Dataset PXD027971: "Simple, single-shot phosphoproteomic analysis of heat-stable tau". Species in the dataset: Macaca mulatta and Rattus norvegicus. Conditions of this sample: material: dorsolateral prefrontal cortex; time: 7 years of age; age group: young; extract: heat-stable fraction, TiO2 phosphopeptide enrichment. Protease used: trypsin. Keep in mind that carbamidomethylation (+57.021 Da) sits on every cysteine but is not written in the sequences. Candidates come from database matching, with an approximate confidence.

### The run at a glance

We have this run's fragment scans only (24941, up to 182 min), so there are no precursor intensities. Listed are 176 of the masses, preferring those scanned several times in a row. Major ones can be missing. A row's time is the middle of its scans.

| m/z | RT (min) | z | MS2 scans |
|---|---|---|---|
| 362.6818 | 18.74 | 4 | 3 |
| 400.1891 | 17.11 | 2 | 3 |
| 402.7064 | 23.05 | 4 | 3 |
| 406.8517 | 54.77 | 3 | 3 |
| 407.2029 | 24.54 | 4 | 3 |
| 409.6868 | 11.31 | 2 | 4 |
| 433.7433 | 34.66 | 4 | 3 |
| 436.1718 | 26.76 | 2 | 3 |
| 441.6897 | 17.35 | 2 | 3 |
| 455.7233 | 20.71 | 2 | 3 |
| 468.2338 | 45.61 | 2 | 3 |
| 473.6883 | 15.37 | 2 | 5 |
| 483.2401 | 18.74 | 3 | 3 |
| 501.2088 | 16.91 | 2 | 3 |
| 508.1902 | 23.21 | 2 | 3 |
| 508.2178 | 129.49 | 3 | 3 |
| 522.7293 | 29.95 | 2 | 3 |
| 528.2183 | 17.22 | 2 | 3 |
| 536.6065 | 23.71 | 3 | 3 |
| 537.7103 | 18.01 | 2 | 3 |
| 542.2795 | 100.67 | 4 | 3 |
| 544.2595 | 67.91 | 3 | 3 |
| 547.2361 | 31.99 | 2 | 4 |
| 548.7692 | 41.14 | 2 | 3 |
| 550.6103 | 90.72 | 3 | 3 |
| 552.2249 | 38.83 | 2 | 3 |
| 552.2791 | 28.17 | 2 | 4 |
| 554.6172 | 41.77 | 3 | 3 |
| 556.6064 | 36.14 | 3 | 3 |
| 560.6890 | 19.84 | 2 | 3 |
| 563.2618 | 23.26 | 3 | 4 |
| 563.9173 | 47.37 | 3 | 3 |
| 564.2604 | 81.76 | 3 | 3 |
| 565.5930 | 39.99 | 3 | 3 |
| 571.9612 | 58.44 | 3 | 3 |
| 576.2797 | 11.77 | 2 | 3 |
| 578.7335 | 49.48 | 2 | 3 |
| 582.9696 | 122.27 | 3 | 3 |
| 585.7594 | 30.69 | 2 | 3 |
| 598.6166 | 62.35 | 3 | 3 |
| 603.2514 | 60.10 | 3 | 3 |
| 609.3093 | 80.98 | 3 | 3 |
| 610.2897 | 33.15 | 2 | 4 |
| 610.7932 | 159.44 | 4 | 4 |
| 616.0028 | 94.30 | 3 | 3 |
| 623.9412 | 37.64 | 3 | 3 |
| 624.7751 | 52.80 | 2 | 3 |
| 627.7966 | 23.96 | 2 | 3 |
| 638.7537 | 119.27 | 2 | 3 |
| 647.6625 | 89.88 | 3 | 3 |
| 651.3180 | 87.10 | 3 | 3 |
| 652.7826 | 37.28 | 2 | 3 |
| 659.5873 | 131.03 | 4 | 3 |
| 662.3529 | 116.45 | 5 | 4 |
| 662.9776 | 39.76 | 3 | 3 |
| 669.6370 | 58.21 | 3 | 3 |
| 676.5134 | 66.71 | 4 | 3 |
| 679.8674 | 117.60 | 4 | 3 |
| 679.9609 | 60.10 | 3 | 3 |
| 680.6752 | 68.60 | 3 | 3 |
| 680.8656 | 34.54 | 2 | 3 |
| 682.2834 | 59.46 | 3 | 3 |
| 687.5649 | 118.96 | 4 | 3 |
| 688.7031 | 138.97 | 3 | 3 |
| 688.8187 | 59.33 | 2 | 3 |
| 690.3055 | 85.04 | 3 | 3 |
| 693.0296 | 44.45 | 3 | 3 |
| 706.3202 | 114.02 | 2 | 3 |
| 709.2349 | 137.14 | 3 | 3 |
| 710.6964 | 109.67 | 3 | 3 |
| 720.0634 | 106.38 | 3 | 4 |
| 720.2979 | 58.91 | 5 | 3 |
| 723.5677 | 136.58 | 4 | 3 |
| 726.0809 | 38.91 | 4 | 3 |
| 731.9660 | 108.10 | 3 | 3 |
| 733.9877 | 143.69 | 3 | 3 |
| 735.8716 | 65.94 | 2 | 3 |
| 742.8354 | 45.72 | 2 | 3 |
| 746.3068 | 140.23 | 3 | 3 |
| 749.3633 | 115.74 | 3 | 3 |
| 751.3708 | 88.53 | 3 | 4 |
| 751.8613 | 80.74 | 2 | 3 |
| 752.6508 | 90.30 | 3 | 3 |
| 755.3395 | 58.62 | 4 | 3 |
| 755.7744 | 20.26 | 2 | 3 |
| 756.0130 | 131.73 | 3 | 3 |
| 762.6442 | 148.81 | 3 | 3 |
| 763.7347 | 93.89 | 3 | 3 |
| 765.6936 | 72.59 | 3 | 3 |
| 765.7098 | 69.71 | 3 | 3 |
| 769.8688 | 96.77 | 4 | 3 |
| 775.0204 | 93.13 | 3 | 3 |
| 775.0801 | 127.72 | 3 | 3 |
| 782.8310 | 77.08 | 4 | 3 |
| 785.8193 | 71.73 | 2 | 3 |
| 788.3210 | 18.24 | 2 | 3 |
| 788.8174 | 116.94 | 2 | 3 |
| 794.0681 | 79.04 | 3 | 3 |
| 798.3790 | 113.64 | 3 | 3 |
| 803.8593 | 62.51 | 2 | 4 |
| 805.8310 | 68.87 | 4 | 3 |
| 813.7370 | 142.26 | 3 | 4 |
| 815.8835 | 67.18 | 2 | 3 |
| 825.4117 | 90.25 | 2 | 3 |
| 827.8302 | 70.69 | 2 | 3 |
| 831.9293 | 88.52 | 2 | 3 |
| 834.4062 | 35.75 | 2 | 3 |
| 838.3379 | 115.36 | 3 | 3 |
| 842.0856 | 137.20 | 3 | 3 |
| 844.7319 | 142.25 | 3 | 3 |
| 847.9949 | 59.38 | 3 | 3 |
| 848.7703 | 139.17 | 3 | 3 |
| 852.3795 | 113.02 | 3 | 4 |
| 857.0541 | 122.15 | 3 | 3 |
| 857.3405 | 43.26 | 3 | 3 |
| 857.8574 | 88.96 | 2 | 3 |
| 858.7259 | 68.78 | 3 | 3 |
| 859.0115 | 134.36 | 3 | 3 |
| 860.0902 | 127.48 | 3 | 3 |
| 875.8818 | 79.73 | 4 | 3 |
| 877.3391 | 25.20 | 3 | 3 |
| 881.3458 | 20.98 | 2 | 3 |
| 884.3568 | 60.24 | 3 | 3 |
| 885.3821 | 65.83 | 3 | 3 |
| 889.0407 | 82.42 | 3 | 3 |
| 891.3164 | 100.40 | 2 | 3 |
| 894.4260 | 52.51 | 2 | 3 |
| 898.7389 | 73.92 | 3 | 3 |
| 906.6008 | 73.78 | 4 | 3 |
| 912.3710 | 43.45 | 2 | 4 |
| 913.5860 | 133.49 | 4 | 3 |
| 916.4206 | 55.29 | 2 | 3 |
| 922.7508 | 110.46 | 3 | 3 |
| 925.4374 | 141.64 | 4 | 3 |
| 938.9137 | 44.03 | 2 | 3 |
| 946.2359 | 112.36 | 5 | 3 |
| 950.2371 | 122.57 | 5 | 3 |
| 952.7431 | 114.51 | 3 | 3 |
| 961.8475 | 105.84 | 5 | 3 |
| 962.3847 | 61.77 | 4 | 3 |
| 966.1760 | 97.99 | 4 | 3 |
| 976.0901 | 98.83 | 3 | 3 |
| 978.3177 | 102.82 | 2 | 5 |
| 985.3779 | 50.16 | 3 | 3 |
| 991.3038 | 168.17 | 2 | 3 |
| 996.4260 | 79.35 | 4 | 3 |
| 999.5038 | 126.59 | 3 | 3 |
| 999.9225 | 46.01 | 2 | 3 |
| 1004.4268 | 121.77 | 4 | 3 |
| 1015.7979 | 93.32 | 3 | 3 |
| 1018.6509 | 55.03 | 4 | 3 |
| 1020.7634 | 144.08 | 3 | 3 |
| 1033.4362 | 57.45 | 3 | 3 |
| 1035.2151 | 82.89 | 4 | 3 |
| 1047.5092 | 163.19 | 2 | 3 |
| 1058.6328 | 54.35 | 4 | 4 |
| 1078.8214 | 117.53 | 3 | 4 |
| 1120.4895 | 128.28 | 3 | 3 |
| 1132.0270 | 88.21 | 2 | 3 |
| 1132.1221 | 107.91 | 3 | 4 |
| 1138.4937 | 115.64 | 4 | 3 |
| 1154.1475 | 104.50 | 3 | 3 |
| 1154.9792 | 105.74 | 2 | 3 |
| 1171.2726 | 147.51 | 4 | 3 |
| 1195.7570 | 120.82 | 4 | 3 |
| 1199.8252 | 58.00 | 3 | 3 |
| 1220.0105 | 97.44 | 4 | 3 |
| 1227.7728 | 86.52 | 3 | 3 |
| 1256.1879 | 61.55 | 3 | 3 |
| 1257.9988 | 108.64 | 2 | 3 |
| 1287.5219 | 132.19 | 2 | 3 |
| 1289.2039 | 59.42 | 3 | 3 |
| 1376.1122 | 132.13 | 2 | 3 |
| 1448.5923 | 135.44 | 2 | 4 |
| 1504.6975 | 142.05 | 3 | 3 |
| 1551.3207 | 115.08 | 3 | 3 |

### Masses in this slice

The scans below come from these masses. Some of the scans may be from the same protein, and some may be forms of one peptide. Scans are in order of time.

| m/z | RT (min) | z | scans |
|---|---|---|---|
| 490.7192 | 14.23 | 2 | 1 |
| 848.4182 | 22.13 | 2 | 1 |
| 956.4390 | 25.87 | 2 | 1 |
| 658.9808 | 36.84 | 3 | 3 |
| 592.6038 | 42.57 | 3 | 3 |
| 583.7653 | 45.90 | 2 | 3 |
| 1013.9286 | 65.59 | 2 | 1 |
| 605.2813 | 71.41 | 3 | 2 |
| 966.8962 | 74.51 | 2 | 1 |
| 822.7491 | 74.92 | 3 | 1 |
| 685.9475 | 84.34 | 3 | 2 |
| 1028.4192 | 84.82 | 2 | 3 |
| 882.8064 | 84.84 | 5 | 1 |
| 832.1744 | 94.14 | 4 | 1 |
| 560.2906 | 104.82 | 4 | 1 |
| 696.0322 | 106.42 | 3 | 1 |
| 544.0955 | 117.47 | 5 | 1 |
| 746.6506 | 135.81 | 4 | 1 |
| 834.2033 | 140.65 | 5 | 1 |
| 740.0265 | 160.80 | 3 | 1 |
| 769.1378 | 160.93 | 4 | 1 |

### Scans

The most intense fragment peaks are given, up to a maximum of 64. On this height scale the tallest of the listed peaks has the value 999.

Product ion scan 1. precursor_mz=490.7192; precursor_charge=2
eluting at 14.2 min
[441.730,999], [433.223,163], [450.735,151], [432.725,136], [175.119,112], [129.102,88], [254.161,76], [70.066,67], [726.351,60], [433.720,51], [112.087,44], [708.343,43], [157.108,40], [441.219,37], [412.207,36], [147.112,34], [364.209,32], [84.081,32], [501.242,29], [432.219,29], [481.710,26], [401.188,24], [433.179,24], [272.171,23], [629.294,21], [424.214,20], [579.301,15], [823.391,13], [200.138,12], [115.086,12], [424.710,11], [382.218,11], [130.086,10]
Leading candidate: RPQS(+79.97)QER [99%]
Source protein: Microtubule associated protein 6 (MAP6, A0A5F8AFI8)
Labelled peaks: precursor-H3PO4 2+ = 441.730, y1 = 175.119, b2 = 254.161, P immonium = 70.066, y6-H3PO4 = 726.351, R-NH3 immonium = 112.087, b6-H3PO4 = 708.343, y1-H2O = 157.108, b3-H2O = 364.209, y4-H3PO4 = 501.242, y3 = 432.219, precursor-H2O 2+ = 481.710, y5-H3PO4 = 629.294, b5-H3PO4 = 579.301, b3 = 382.218

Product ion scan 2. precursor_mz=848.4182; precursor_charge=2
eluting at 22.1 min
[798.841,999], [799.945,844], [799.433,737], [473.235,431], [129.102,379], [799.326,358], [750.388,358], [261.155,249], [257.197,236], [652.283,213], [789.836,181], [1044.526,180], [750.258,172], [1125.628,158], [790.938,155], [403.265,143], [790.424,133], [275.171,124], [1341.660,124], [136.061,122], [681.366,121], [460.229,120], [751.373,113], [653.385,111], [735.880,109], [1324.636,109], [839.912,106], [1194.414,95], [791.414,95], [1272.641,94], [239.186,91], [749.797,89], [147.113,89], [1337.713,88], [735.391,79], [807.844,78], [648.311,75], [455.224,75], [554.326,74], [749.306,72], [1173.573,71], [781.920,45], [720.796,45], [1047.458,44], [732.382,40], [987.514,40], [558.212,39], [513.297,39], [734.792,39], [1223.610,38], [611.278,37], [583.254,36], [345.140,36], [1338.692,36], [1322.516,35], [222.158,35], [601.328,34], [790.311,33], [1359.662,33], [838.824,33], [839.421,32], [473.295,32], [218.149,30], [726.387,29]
Leading candidate: KKS(+79.97)VEGPSTTKPDNK [99%]
Source protein: Microtubule associated protein 6 (MAP6, A0A5F8AFI8)
Labelled peaks: precursor-H3PO4 2+ = 799.433, y4 = 473.235, y1-H2O = 129.102, y2 = 261.155, b2 = 257.197, y10 = 1044.526, b11-H3PO4 = 1125.628, y13-H3PO4 = 1341.660, precursor-NH3 2+ = 839.912, y12 = 1272.641, b2-H2O = 239.186, y1 = 147.113, b13-H3PO4 = 1337.713, y4-H2O = 455.224, b5-H3PO4 = 554.326, y11 = 1173.573, y9 = 987.514, b11 = 1223.610, y5 = 601.328

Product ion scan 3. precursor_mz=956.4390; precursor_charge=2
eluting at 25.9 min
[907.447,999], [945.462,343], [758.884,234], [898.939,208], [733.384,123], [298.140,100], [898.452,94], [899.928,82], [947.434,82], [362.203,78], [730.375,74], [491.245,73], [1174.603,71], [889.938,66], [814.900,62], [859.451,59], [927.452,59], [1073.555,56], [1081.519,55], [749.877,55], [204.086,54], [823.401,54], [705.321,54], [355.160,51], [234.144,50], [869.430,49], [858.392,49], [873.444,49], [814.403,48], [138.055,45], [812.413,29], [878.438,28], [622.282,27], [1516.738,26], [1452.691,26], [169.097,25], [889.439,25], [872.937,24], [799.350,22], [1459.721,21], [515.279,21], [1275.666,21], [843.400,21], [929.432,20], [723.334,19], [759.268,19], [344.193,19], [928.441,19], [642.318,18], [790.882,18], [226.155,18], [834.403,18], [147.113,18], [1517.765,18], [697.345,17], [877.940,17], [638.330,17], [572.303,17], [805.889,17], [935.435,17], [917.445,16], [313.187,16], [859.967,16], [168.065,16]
Leading candidate: S(+79.97)VEGPSTTKPDNKEQSK [99%]
Source protein: Microtubule associated protein 6 (MAP6, A0A5F8AFI8)
Labelled peaks: precursor-H3PO4 2+ = 907.447, y8 = 945.462, y14 2+ = 758.884, y6 = 733.384, b3-H3PO4 = 298.140, precursor-H2O 2+ = 947.434, y3 = 362.203, y13 2+ = 730.375, y4 = 491.245, y10 = 1174.603, y15-NH3 2+ = 814.900, y8-H2O = 927.452, y9 = 1073.555, b11-H3PO4 = 1081.519, y14-H2O 2+ = 749.877, y15 2+ = 823.401, b4-H3PO4 = 355.160, y2 = 234.144, b9-H3PO4 = 869.430, y16 2+ isotope = 873.444, y15-H2O 2+ = 814.403, b14-H3PO4 = 1452.691, b2-H3PO4 = 169.097, y16 2+ = 872.937, y13 = 1459.721, int PSTTK = 515.279, y11 = 1275.666, y3-H2O = 344.193, y8-NH3 = 928.441, b15-H3PO4 2+ = 790.882, int KP = 226.155, b16-H3PO4 2+ = 834.403, y1 = 147.113, y11 2+ = 638.330

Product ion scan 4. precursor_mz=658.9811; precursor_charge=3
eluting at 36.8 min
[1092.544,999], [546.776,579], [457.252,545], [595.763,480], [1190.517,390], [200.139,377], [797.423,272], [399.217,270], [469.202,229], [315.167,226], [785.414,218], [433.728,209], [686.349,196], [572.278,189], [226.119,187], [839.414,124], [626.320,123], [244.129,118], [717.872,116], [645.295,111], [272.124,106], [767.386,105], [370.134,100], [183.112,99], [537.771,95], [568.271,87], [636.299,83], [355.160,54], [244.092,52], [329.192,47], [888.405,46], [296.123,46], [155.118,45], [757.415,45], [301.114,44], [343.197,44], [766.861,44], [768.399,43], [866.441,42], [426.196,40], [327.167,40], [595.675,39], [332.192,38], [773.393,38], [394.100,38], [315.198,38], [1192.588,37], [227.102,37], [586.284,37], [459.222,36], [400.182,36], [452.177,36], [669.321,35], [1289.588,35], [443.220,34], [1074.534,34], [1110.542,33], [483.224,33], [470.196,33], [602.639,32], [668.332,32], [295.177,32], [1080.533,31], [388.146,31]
Leading candidate: AKDQGSVVPES(+79.97)PKDQGPR [99%]
Source protein: Microtubule associated protein 6 (MAP6, A0A5F8AFI8)
Labelled peaks: y10-H3PO4 = 1092.544, y10-H3PO4 2+ = 546.776, y4 = 457.252, y10 2+ = 595.763, y10 = 1190.517, b2 = 200.139, y7 = 797.423, y7 2+ = 399.217, b3 = 315.167, b8 = 785.414, y8-H3PO4 2+ = 433.728, b7 = 686.349, y5 = 572.278, y16-H3PO4 2+ = 839.414, precursor-H3PO4 3+ = 626.320, int KD = 244.129, y14-H3PO4 2+ = 717.872, y11 2+ = 645.295, b2-NH3 = 183.112, y11-H2O 2+ = 636.299, int DQ = 244.092, y3 = 329.192, y16 2+ = 888.405, a8 = 757.415, int DQG = 301.114, int GSVV = 343.197, y14 2+ = 766.861, y8-H3PO4 = 866.441, b4-NH3 = 426.196, int PES(+79.97) = 394.100, int PE = 227.102, b7-NH3 = 669.321, y11 = 1289.588, b4 = 443.220, b5-NH3 = 483.224, b7-H2O = 668.332, b11-H3PO4 = 1080.533, int DQGS = 388.146

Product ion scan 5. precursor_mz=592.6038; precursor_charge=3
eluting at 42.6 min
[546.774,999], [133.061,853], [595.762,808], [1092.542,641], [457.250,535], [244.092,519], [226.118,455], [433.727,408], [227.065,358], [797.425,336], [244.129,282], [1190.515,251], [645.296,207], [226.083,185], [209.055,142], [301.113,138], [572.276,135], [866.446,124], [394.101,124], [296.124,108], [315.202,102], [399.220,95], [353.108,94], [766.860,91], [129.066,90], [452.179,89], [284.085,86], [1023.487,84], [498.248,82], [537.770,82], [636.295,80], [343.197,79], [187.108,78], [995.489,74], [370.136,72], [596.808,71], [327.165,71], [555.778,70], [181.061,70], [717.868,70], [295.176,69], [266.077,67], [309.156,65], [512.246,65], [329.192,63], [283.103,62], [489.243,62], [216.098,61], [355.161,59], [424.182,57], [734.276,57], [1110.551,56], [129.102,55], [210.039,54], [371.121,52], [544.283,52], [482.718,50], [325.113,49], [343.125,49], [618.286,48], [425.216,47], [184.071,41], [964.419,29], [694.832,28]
Against scan 4, this peptide measures about 199.13 Da lighter. The peaks in common include that scan's y4, y5, y7, y7 2+, y10, y10 2+, y11 2+ and y14 2+. Moved by the same mass: that scan's b4 to 244.092 (b2 here).
Leading candidate: DQGSVVPES(+79.97)PKDQGPR [99%]
Source protein: Microtubule associated protein 6 (MAP6, A0A5F8AFI8)
Labelled peaks: y10-H3PO4 2+ = 546.774, y10 2+ = 595.762, y10-H3PO4 = 1092.542, y4 = 457.250, b2 = 244.092, y8-H3PO4 2+ = 433.727, b2-NH3 = 227.065, y7 = 797.425, int KD = 244.129, y10 = 1190.515, y11 2+ = 645.296, b2-H2O = 226.083, b3 = 301.113, y5 = 572.276, y8-H3PO4 = 866.446, int PES(+79.97) = 394.101, y7 2+ = 399.220, y14 2+ = 766.860, b3-NH3 = 284.085, y9-H3PO4 2+ = 498.248, y11-H2O 2+ = 636.295, int GSVV = 343.197, int SV = 187.108, y9-H3PO4 = 995.489, b4-H2O = 370.136, y14-H3PO4 2+ = 717.868, y3 = 329.192, b3-H2O = 283.103, a2 = 216.098, int PES(+79.97)PKD = 734.276, b4-NH3 = 371.121, y8 2+ = 482.718, y8 = 964.419, y12 2+ = 694.832

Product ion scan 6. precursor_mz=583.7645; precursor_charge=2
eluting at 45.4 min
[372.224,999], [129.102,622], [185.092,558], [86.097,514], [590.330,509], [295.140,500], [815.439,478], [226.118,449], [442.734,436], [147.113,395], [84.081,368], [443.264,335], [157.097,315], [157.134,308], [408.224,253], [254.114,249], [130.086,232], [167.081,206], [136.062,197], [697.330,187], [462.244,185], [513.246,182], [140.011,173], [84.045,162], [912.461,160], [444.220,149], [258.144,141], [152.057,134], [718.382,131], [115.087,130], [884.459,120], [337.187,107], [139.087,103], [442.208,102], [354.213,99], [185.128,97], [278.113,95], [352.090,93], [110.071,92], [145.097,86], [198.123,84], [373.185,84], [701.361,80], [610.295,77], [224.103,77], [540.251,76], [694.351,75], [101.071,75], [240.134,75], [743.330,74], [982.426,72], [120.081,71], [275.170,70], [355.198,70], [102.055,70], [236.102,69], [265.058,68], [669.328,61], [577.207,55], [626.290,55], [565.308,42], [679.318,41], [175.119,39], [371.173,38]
Leading candidate: SPS(+79.97)PQFAPQK [99%]
Source protein: Shroom family member 2 (SHROOM2, F7HNU4)
Labelled peaks: y3 = 372.224, y1-H2O = 129.102, b2 = 185.092, y5 = 590.330, y7 = 815.439, int PQ = 226.118, y8-H3PO4 2+ = 442.734, y1 = 147.113, K-NH3 immonium = 84.081, y4 = 443.264, a2 = 157.097, y7 2+ = 408.224, b3-H3PO4 = 254.114, y1-NH3 = 130.086, b2-H2O = 167.081, b7-H3PO4 = 697.330, Q-NH3 immonium = 84.045, int PQFA = 444.220, y2-NH3 = 258.144, y6 = 718.382, y8-H3PO4 = 884.459, y3-H2O = 354.213, b3 = 352.090, int PQ-CO = 198.123, int PQF = 373.185, y6-NH3 = 701.361, y9 2+ = 540.251, Q immonium = 101.071, F immonium = 120.081, y2 = 275.170, y3-NH3 = 355.198, int PS(+79.97) = 265.058, b5 = 577.207, b6-H3PO4 = 626.290

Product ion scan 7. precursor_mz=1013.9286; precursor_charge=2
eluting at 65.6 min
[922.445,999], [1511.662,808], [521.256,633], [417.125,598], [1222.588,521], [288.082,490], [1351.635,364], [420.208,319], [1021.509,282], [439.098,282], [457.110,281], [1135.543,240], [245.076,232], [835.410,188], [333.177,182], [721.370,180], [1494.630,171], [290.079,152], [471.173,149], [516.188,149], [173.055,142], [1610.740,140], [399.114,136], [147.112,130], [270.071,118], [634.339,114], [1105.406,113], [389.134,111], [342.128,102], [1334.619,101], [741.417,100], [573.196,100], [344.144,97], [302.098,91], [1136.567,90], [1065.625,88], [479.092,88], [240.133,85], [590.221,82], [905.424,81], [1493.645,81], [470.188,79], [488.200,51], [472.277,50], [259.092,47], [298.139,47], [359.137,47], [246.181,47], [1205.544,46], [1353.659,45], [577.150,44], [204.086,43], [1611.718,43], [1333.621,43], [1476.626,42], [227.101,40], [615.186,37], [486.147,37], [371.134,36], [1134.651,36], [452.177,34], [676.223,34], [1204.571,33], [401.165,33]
Leading candidate: DGDEVCESNVSNSITSGEK [99%]
Source protein: A-kinase anchor protein 5 (AKAP5, H9EXM2)
Labelled peaks: y9 = 922.445, y14 = 1511.662, y5 = 521.256, b4 = 417.125, y12 = 1222.588, b3 = 288.082, y13 = 1351.635, y4 = 420.208, y10 = 1021.509, int DE = 245.076, y8 = 835.410, y3 = 333.177, y7 = 721.370, y14-NH3 = 1494.630, int CE = 290.079, b5 = 516.188, b2 = 173.055, y15 = 1610.740, b4-H2O = 399.114, y1 = 147.112, b3-H2O = 270.071, y6 = 634.339, b10 = 1105.406, int DEV = 344.144, int GDE = 302.098, y9-NH3 = 905.424, y14-H2O = 1493.645, a5 = 488.200, y13-H2O = 1333.621, b6 = 676.223, y12-H2O = 1204.571, int GDEV = 401.165

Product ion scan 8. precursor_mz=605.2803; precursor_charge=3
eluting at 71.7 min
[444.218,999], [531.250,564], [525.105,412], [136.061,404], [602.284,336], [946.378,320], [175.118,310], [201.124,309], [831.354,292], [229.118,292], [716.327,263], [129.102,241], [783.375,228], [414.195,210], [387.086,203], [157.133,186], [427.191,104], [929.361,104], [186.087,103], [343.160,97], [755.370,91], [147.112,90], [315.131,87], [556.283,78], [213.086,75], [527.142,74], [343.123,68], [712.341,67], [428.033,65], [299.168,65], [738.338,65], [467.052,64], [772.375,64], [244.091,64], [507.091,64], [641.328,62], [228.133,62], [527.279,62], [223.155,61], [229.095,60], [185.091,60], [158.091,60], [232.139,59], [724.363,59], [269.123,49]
Leading candidate: VENALNNLDDNASPGDR [99%]
Source protein: Shroom family member 2 (SHROOM2, F7HNU4)
Labelled peaks: y4 = 444.218, y5 = 531.250, y6 = 602.284, y9 = 946.378, y1 = 175.118, a2 = 201.124, y8 = 831.354, b2 = 229.118, y7 = 716.327, b4 = 414.195, y4-NH3 = 427.191, y9-NH3 = 929.361, int NA = 186.087, b3 = 343.160, b7 = 755.370, int ENA = 315.131, int NAL = 299.168, b7-NH3 = 738.338, int EN = 244.091, b6 = 641.328, int LN = 228.133, b5 = 527.279, int SP = 185.091, y1-NH3 = 158.091

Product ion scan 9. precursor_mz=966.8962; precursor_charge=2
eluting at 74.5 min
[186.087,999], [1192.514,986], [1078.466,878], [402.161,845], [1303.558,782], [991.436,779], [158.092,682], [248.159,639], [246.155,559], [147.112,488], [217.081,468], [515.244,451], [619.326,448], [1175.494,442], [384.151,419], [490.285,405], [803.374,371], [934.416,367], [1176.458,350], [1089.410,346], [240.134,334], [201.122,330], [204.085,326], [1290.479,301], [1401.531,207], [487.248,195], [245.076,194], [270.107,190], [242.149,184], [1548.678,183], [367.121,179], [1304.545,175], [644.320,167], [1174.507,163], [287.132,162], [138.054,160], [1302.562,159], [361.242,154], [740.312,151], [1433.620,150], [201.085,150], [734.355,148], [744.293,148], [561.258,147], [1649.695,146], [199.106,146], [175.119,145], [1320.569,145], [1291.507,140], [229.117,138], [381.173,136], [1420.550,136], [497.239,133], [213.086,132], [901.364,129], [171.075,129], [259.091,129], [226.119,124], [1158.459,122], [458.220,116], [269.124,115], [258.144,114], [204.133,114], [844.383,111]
Leading candidate: NATDLQNSGMS(+79.97)DEELTK [99%]
Source protein: Peroxisomal biogenesis factor 19 (PEX19, H9ERK8)
Labelled peaks: b2 = 186.087, y11-H3PO4 = 1192.514, y10-H3PO4 = 1078.466, b4 = 402.161, y9-H3PO4 = 991.436, a2 = 158.092, y2 = 248.159, y1 = 147.112, int TD = 217.081, b5 = 515.244, y5 = 619.326, b4-H2O = 384.151, y4 = 490.285, y7-H3PO4 = 803.374, y8-H3PO4 = 934.416, y10 = 1176.458, y9 = 1089.410, int DL-CO = 201.122, y11 = 1290.479, y12-NH3 = 1401.531, a5 = 487.248, int DE = 245.076, b3-NH3 = 270.107, int LQ = 242.149, y14-H3PO4 = 1548.678, b3 = 287.132, y3 = 361.242, b7-NH3 = 740.312, y6 = 734.355, y12-H3PO4 = 1320.569, int DL = 229.117, b5-H2O = 497.239, y7 = 901.364, int EE = 259.091, int TDLQ = 458.220, b3-H2O = 269.124, b8 = 844.383

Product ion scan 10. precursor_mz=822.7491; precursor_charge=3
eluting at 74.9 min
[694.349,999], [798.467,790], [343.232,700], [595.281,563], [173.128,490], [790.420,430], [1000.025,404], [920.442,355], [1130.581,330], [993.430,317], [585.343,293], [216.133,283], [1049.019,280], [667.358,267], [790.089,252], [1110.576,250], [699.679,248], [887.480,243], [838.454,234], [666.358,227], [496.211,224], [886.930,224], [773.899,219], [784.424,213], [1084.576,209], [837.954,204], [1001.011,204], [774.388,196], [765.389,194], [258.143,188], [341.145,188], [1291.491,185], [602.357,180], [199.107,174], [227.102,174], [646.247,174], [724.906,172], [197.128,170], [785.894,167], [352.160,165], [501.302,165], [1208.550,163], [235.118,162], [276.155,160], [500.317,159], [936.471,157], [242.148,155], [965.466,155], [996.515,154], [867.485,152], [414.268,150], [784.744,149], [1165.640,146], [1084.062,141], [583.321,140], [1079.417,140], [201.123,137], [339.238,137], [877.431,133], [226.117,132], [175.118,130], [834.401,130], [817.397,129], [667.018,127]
Leading candidate: DKDHVVPEPLKNES(+79.97)PVTSAPVK [99%]
Source protein: Microtubule associated protein 6 (MAP6, A0A5F8AFI8)
Labelled peaks: b6 = 694.349, y8 = 798.467, y3 = 343.232, b5 = 595.281, int VT-CO = 173.128, precursor-H3PO4 3+ isotope = 790.420, b8 = 920.442, b10 = 1130.581, a2 = 216.133, precursor-H3PO4 3+ = 790.089, y11-H3PO4 = 1110.576, y17-H3PO4 2+ = 887.480, y16-H3PO4 2+ isotope = 838.454, a6 = 666.358, b4 = 496.211, y16 2+ = 886.930, y14 2+ = 773.899, y16-H3PO4 2+ = 837.954, y14-NH3 2+ = 765.389, b3-H2O = 341.145, b2-NH3 = 227.102, y14-H3PO4 2+ = 724.906, int VP = 197.128, b14-H3PO4 2+ = 785.894, int DHV = 352.160, y5 = 501.302, y11 = 1208.550, y17 2+ = 936.471, y5-H2O 2+ = 242.148, y9 = 965.466, y9-H3PO4 = 867.485, y4 = 414.268, int VT = 201.123, int PLK = 339.238, b2-H2O = 226.117

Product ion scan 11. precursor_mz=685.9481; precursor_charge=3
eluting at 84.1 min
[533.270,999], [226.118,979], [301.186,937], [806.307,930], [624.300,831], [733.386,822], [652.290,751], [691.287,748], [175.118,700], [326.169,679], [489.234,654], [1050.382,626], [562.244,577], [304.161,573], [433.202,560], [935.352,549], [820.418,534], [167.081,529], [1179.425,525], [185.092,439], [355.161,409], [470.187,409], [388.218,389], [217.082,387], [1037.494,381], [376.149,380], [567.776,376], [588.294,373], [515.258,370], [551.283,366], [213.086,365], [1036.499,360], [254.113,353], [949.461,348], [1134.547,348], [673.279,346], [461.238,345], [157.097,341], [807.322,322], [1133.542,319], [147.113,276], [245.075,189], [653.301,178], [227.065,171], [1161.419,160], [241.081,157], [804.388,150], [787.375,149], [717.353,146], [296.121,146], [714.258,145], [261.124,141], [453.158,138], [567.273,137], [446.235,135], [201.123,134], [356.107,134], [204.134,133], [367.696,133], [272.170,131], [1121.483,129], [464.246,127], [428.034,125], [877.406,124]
Leading candidate: YPDLYPQEDEDEEEER [99%]
Source protein: Mitochondrial intermembrane space import and assembly protein 40 (EGK_20377, G7NST1)
Labelled peaks: y6 = 806.307, a5 = 624.300, b5 = 652.290, y5 = 691.287, y1 = 175.118, int PDL = 326.169, b4 = 489.234, y8 = 1050.382, y4 = 562.244, y2 = 304.161, y3 = 433.202, y7 = 935.352, y9 = 1179.425, int PQE = 355.161, int PQED = 470.187, b3 = 376.149, y5-H2O = 673.279, a4 = 461.238, y9-H2O = 1161.419, int PQEDED = 714.258, b2 = 261.124, b9 = 1121.483, b7 = 877.406

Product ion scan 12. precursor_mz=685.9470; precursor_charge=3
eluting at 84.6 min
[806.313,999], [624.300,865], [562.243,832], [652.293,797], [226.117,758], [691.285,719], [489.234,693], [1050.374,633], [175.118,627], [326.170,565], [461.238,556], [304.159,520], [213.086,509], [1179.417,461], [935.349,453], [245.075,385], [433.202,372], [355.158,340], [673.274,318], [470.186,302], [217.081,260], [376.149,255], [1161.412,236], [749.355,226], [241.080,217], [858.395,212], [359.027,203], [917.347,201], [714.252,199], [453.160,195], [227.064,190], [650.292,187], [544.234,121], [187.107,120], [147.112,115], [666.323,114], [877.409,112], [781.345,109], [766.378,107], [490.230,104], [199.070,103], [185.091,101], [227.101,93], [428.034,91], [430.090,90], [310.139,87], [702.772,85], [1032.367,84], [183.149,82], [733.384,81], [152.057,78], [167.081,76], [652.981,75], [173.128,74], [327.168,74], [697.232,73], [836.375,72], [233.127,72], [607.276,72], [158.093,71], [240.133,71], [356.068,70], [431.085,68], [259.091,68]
Same precursor as scan 11. Shared peaks include scan 11's y2, y3, y4, y5, y6, y7, y8 and y9.
Leading candidate: YPDLYPQEDEDEEEER [99%]
Source protein: Mitochondrial intermembrane space import and assembly protein 40 (EGK_20377, G7NST1)
Labelled peaks: y6 = 806.313, a5 = 624.300, y4 = 562.243, b5 = 652.293, int PQ = 226.117, y5 = 691.285, b4 = 489.234, y8 = 1050.374, y1 = 175.118, int PDL = 326.170, a4 = 461.238, y2 = 304.159, int PD = 213.086, y9 = 1179.417, y7 = 935.349, int ED = 245.075, y3 = 433.202, int PQE = 355.158, y5-H2O = 673.274, int PQED = 470.186, int ED-CO = 217.081, b3 = 376.149, y9-H2O = 1161.412, b6 = 749.355, int EE-H2O = 241.080, y7-H2O = 917.347, int PQEDED = 714.252, int ED-H2O = 227.064, y4-H2O = 544.234, b7 = 877.409, int PD-CO = 185.091, y11 2+ = 702.772, y8-H2O = 1032.367, a2 = 233.127, y1-NH3 = 158.093, int EE = 259.091

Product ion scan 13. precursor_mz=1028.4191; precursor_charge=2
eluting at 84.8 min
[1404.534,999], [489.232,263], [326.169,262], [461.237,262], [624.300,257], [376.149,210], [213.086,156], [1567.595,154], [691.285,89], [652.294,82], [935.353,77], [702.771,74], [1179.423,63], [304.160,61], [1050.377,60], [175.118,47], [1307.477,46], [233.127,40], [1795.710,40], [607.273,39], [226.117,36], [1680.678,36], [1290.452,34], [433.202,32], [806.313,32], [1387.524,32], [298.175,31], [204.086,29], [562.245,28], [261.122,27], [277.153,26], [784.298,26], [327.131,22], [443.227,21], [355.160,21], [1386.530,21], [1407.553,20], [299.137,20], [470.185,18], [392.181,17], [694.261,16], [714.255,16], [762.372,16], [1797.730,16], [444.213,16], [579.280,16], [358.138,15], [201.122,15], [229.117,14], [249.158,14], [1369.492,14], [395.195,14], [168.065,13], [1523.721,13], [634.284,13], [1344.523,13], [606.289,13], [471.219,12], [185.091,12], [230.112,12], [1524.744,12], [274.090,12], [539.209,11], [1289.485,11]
Same neutral mass as scan 11, in a different charge state. Recurring here: that scan's y2, y3, y4, y5, y6, y7, y8 and y9.
Leading candidate: YPDLYPQEDEDEEEER [99%]
Source protein: Mitochondrial intermembrane space import and assembly protein 40 (EGK_20377, G7NST1)
Labelled peaks: y11 = 1404.534, b4 = 489.232, int PDL = 326.169, a4 = 461.237, a5 = 624.300, b3 = 376.149, int PD = 213.086, y12 = 1567.595, y5 = 691.285, b5 = 652.294, y7 = 935.353, y11 2+ = 702.771, y9 = 1179.423, y2 = 304.160, y8 = 1050.377, y1 = 175.118, y10 = 1307.477, a2 = 233.127, y14 = 1795.710, int PQ = 226.117, y13 = 1680.678, y10-NH3 = 1290.452, y3 = 433.202, y6 = 806.313, y11-H2O isotope = 1387.524, y4 = 562.245, b2 = 261.122, int LY = 277.153, y12 2+ = 784.298, int PQE = 355.160, y11-H2O = 1386.530, int PQED = 470.185, int DLY = 392.181, y11-NH3 2+ = 694.261, int PQEDED = 714.255, b3-H2O = 358.138, int DL-CO = 201.122, int DL = 229.117, int LY-CO = 249.158, b5-H2O = 634.284, b4-H2O = 471.219, int PD-CO = 185.091

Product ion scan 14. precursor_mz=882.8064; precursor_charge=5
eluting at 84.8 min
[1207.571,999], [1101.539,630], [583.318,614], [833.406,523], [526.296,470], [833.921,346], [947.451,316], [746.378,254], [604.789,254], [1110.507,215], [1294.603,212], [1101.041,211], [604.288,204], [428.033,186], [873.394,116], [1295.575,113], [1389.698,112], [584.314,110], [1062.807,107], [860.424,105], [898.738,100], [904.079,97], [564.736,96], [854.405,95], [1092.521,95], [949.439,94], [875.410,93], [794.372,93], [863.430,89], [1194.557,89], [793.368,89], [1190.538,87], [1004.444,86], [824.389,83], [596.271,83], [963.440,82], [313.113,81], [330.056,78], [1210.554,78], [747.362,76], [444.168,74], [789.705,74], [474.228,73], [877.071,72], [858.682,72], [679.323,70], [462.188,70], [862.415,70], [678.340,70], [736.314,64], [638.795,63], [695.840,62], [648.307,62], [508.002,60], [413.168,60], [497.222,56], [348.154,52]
Leading candidate: none found

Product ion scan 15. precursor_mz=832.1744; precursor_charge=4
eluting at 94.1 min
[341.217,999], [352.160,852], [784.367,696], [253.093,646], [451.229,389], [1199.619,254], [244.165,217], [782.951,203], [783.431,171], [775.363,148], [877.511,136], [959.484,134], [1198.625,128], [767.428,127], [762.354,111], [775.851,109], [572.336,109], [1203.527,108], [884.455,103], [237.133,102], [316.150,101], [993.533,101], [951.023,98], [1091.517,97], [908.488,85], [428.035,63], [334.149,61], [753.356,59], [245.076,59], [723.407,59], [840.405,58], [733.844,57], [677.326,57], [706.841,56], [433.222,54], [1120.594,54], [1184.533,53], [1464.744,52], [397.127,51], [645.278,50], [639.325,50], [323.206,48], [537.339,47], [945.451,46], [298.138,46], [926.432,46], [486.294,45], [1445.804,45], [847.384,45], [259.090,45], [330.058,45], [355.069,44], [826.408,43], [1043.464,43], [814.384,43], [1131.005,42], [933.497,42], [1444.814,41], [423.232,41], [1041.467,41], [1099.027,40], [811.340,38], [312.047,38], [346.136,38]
Leading candidate: DHVVPEPLKNES(+79.97)PVTSAPVKDQGPSVPVPPK with an M+1 precursor [45%] / DHVVPEPLKN(+0.98)ES(+79.97)PVTSAPVKDQGPSVPVPPK [20%] / DHVVPEPLKNES(+79.97)PVTSAPVKDQ(+0.98)GPSVPVPPK [10%] / DHVVPEPLKNESPVTS(+79.97)APVKDQGPSVPVPPK with an M+1 precursor [10%] / anything else [15%]
Source protein: Microtubule associated protein 6 (MAP6, A0A5F8AFI8)
Labelled peaks under the best match: y3 = 341.217, b3 = 352.160, b2 = 253.093, b4 = 451.229, y2 = 244.165, y9 = 877.511, int HV = 237.133, b3-H2O = 334.149, b6 = 677.326, b4-H2O = 433.222, y11 = 1120.594, y3-H2O = 323.206, y5 = 537.339, y14 = 1444.814, a4 = 423.232

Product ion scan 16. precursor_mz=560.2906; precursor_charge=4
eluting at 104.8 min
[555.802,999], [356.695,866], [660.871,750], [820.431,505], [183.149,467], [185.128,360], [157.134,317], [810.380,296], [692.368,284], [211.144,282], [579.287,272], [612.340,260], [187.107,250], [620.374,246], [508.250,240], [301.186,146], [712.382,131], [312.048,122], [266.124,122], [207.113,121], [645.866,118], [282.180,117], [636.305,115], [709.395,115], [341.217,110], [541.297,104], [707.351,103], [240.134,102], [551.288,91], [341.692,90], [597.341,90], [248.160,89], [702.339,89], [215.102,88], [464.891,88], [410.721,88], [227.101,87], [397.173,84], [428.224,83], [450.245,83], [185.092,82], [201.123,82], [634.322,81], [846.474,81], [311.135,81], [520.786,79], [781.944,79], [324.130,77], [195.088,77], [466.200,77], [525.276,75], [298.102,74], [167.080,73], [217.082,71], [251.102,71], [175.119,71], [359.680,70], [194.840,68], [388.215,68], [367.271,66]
Leading candidate: LAAGHELQPLAIVDQRPSS(+79.97)R [55%] / LAAGHELQPLAIVDQRPS(+79.97)SR [40%]
Source protein: Gap junction protein (GJA1, F7C314)
Labelled peaks under the best match: y10-H3PO4 2+ = 555.802, y6-H3PO4 2+ = 356.695, y12-H3PO4 2+ = 660.871, b8 = 820.431, int PL-CO = 183.149, b2 = 185.128, a2 = 157.134, b7 = 692.368, int PL = 211.144, b6 = 579.287, y11-H3PO4 2+ = 612.340, int VD-CO = 187.107, int HELQ = 508.250, y6-H3PO4 = 712.382, int AGH = 266.124, int PLA = 282.180, int VD = 215.102, b8 2+ = 410.721, y6-NH3 2+ = 397.173, y4-H3PO4 = 428.224, b5 = 450.245, int PS = 185.092, int GHE = 324.130, int GH = 195.088, int PS-H2O = 167.080, y1 = 175.119

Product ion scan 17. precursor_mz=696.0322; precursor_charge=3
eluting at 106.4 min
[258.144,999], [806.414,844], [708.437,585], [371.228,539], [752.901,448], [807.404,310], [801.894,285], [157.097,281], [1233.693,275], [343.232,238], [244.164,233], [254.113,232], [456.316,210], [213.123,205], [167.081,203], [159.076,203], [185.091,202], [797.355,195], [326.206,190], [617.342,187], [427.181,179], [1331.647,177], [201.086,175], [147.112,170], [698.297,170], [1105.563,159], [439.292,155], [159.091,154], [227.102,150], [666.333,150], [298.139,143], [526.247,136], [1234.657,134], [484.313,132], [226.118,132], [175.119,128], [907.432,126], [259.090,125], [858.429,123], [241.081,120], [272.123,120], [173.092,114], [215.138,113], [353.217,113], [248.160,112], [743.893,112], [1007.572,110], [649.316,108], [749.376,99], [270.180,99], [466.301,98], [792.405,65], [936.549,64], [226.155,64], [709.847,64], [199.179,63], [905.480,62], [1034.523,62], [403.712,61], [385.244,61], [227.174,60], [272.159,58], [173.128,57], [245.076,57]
Leading candidate: TGVLLPSSPEAEVPGKLS(+79.97)PK [99%]
Source protein: non-specific serine/threonine protein kinase (NUAK1, F7H0S0)
Labelled peaks: b3 = 258.144, y7 = 806.414, y7-H3PO4 = 708.437, b4 = 371.228, y15-H3PO4 2+ = 752.901, y15 2+ = 801.894, y3-H3PO4 2+ = 157.097, y12-H3PO4 = 1233.693, a4 = 343.232, y2 = 244.164, y4-NH3 2+ = 254.113, a5 = 456.316, int PS-H2O = 167.081, b2 = 159.076, int PS = 185.091, y12-H3PO4 2+ = 617.342, int PEAE = 427.181, y12 = 1331.647, int EA = 201.086, y1 = 147.112, y10 = 1105.563, int PE = 227.102, y12 2+ = 666.333, int PEA = 298.139, int PEAEV = 526.247, b5 = 484.313, y16 2+ = 858.429, int PSS = 272.123, int EA-CO = 173.092, b4-H2O = 353.217, int GVL = 270.180, b5-H2O = 466.301, y9-H3PO4 = 936.549, y2-H2O = 226.155, y13 2+ = 709.847, int LL-CO = 199.179, y8 = 905.480, y9 = 1034.523, y7 2+ = 403.712, int LL = 227.174

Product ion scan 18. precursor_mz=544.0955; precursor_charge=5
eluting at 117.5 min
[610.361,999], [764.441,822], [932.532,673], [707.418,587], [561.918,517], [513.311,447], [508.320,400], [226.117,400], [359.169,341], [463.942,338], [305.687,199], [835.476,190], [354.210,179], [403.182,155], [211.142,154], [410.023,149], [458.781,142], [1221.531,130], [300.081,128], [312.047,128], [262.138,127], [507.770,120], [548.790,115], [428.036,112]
Leading candidate: SKS(+79.97)PPKVPIVIQDDSLPAGPPPQIR [60%] / S(+79.97)KSPPKVPIVIQDDSLPAGPPPQIR [25%]
Source protein: SUZ domain-containing protein (EGK_00285, G7MH48)
Labelled peaks under the best match: y5 = 610.361, y7 = 764.441, y9 = 932.532, y6 = 707.418, y4 = 513.311, b10-H3PO4 2+ = 508.320, int PQ = 226.117, y5 2+ = 305.687, y8 = 835.476, y6 2+ = 354.210, int PI = 211.142, b9-H3PO4 2+ = 458.781, b9 2+ = 507.770, b10-NH3 2+ = 548.790

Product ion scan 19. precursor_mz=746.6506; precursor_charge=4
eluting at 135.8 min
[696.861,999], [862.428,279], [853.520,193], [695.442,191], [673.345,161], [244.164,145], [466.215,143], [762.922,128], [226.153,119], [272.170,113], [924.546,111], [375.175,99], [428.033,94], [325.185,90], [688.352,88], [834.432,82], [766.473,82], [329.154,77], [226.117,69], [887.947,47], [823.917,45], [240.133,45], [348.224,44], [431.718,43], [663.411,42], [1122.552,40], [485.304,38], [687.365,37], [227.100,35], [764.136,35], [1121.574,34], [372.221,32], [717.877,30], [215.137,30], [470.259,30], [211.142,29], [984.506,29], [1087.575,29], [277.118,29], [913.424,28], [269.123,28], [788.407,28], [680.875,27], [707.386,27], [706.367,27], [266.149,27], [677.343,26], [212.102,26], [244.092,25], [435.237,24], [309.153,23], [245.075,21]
Leading candidate: RGDHPWIPKPVQIPAAS(+79.97)QASAPILGAPK with an M+1 precursor [90%]
Source protein: Microtubule associated protein 6 (MAP6, A0A5F8AFI8)
Labelled peaks: b7 = 862.428, y9 = 853.520, y7 = 695.442, y2 = 244.164, b4 = 466.215, b13 2+ = 762.922, y2-H2O = 226.153, y10 = 924.546, b6 2+ = 375.175, int PVQ = 325.185, a7 = 834.432, y8 = 766.473, b3 = 329.154, int GAP = 226.117, int PAA = 240.133, y7 2+ = 348.224, b7 2+ = 431.718, int PKPVQI = 663.411, y5 = 485.304, y4 = 372.221, b9 = 1087.575, y15-H3PO4 2+ = 680.875

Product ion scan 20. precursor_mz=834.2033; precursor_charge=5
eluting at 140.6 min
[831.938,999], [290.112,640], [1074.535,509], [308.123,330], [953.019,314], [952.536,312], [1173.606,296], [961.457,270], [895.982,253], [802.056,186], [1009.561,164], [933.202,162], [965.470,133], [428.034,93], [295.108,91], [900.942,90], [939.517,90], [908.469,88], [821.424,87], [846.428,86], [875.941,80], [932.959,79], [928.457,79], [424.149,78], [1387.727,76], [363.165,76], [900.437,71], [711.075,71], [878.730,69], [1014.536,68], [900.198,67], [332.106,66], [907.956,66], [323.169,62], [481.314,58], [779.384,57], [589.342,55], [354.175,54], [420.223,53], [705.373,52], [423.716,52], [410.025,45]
Leading candidate: none found

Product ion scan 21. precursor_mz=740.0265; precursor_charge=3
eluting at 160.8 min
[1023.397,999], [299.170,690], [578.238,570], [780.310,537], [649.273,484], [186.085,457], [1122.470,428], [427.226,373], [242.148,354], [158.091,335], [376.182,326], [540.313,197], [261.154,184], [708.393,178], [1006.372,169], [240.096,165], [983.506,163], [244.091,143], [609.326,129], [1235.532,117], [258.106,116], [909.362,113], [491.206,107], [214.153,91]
Leading candidate: NAIQLSVEQLVNEMASDDNK [99%]
Source protein: A-kinase anchor protein 5 (AKAP5, H9EXM2)
Labelled peaks: y9 = 1023.397, b3 = 299.170, y5 = 578.238, y7 = 780.310, y6 = 649.273, b2 = 186.085, y10 = 1122.470, b4 = 427.226, int IQ = 242.148, a2 = 158.091, y3 = 376.182, b5 = 540.313, y2 = 261.154, b7-H2O = 708.393, y9-NH3 = 1006.372, int EQ-H2O = 240.096, b9 = 983.506, int NE = 244.091, b6-H2O = 609.326, y11 = 1235.532, int EQ = 258.106, y8 = 909.362, y4 = 491.206, int IQ-CO = 214.153

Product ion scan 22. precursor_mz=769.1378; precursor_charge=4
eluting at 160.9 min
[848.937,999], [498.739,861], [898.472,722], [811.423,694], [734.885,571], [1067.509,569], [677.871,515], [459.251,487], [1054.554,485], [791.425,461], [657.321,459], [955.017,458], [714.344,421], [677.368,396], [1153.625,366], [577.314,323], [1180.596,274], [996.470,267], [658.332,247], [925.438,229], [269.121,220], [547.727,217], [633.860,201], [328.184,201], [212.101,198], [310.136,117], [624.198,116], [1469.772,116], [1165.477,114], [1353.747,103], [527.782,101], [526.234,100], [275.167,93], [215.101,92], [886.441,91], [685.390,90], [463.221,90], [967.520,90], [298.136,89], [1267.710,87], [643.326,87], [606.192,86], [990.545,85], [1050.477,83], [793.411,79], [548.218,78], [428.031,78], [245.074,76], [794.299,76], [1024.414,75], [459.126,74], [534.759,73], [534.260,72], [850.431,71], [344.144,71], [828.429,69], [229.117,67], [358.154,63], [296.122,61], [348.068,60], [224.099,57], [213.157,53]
Leading candidate: T(+79.97)PESFLGPNAALVDLDSLVSRPGPTPSGAK [90%] / TPES(+79.97)FLGPNAALVDLDSLVSRPGPTPSGAK [10%]
Source protein: Epsin 1 (EPN1, A0A1D5RGX9)
Labelled peaks under the best match: y17 2+ = 848.937, y18 2+ = 898.472, y9 = 811.423, y15 2+ = 734.885, b11-H3PO4 = 1067.509, y14 2+ isotope = 677.871, y5 = 459.251, y11 = 1054.554, y16 2+ = 791.425, b6-H3PO4 = 657.321, y19 2+ = 955.017, b7-H3PO4 = 714.344, y14 2+ = 677.368, y12 = 1153.625, y12 2+ = 577.314, b12-H3PO4 = 1180.596, b10-H3PO4 = 996.470, b9-H3PO4 = 925.438, int GPN = 269.121, y13 2+ = 633.860, int LVD = 328.184, int PN = 212.101, b3-H3PO4 = 310.136, b5-H2O = 624.198, b11 = 1165.477, y14 = 1353.747, y11 2+ = 527.782, y3 = 275.167, int VD = 215.101, y10 = 967.520, y20 2+ = 990.545, y9-H2O = 793.411, b7-H2O = 794.299, int DLD = 344.144, int DL = 229.117, int LV = 213.157

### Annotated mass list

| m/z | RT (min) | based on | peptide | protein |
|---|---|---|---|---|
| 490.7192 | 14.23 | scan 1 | RPQS(+79.97)QER | MAP6 |
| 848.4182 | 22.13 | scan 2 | KKS(+79.97)VEGPSTTKPDNK | MAP6 |
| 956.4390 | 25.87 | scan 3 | S(+79.97)VEGPSTTKPDNKEQSK | MAP6 |
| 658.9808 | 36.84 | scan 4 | AKDQGSVVPES(+79.97)PKDQGPR | MAP6 |
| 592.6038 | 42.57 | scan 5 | DQGSVVPES(+79.97)PKDQGPR | MAP6 |
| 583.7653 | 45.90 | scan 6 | SPS(+79.97)PQFAPQK | SHROOM2 |
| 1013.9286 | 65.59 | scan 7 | DGDEVCESNVSNSITSGEK | AKAP5 |
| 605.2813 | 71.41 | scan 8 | VENALNNLDDNASPGDR | SHROOM2 |
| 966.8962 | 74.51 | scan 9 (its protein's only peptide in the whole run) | NATDLQNSGMS(+79.97)DEELTK | PEX19 (rests on one peptide) |
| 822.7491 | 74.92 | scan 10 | DKDHVVPEPLKNES(+79.97)PVTSAPVK | MAP6 |
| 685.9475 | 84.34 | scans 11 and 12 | YPDLYPQEDEDEEEER | Mitochondrial intermembrane space import and assembly protein 40 (G7NST1) |
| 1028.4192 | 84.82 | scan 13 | YPDLYPQEDEDEEEER | Mitochondrial intermembrane space import and assembly protein 40 (G7NST1) |
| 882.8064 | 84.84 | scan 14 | not assigned | - |
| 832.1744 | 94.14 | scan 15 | DHVVPEPLKNES(+79.97)PVTSAPVKDQGPSVPVPPK with an M+1 precursor (modification uncertain) | MAP6 |
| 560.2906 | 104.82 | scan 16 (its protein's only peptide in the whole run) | LAAGHELQPLAIVDQRPSS(+79.97)R (site uncertain) | GJA1 (rests on one peptide) |
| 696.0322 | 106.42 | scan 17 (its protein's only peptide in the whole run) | TGVLLPSSPEAEVPGKLS(+79.97)PK | NUAK1 (rests on one peptide) |
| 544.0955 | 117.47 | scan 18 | SKS(+79.97)PPKVPIVIQDDSLPAGPPPQIR (site uncertain) | SUZ domain-containing protein (G7MH48) |
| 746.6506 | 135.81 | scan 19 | RGDHPWIPKPVQIPAAS(+79.97)QASAPILGAPK with an M+1 precursor | MAP6 |
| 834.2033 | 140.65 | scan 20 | not assigned | - |
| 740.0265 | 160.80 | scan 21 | NAIQLSVEQLVNEMASDDNK | AKAP5 |
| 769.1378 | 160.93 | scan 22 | T(+79.97)PESFLGPNAALVDLDSLVSRPGPTPSGAK (site uncertain) | EPN1 |

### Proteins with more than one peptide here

- Scans 1, 2, 3, 4, 5, 10, 15 and 19: 8 peptides of Microtubule associated protein 6 (MAP6, A0A5F8AFI8). These scans cover residues 169-196, 198-204, 411-429, 507-539 and 549-566 of its 792 residues.
- Scans 6 and 8: 2 peptides of Shroom family member 2 (SHROOM2, F7HNU4). These scans cover residues 1160-1169 and 1501-1517 of its 1605 residues.
- Scans 7 and 21: 2 peptides of A-kinase anchor protein 5 (AKAP5, H9EXM2). These scans cover residues 190-208 and 402-421 of its 427 residues.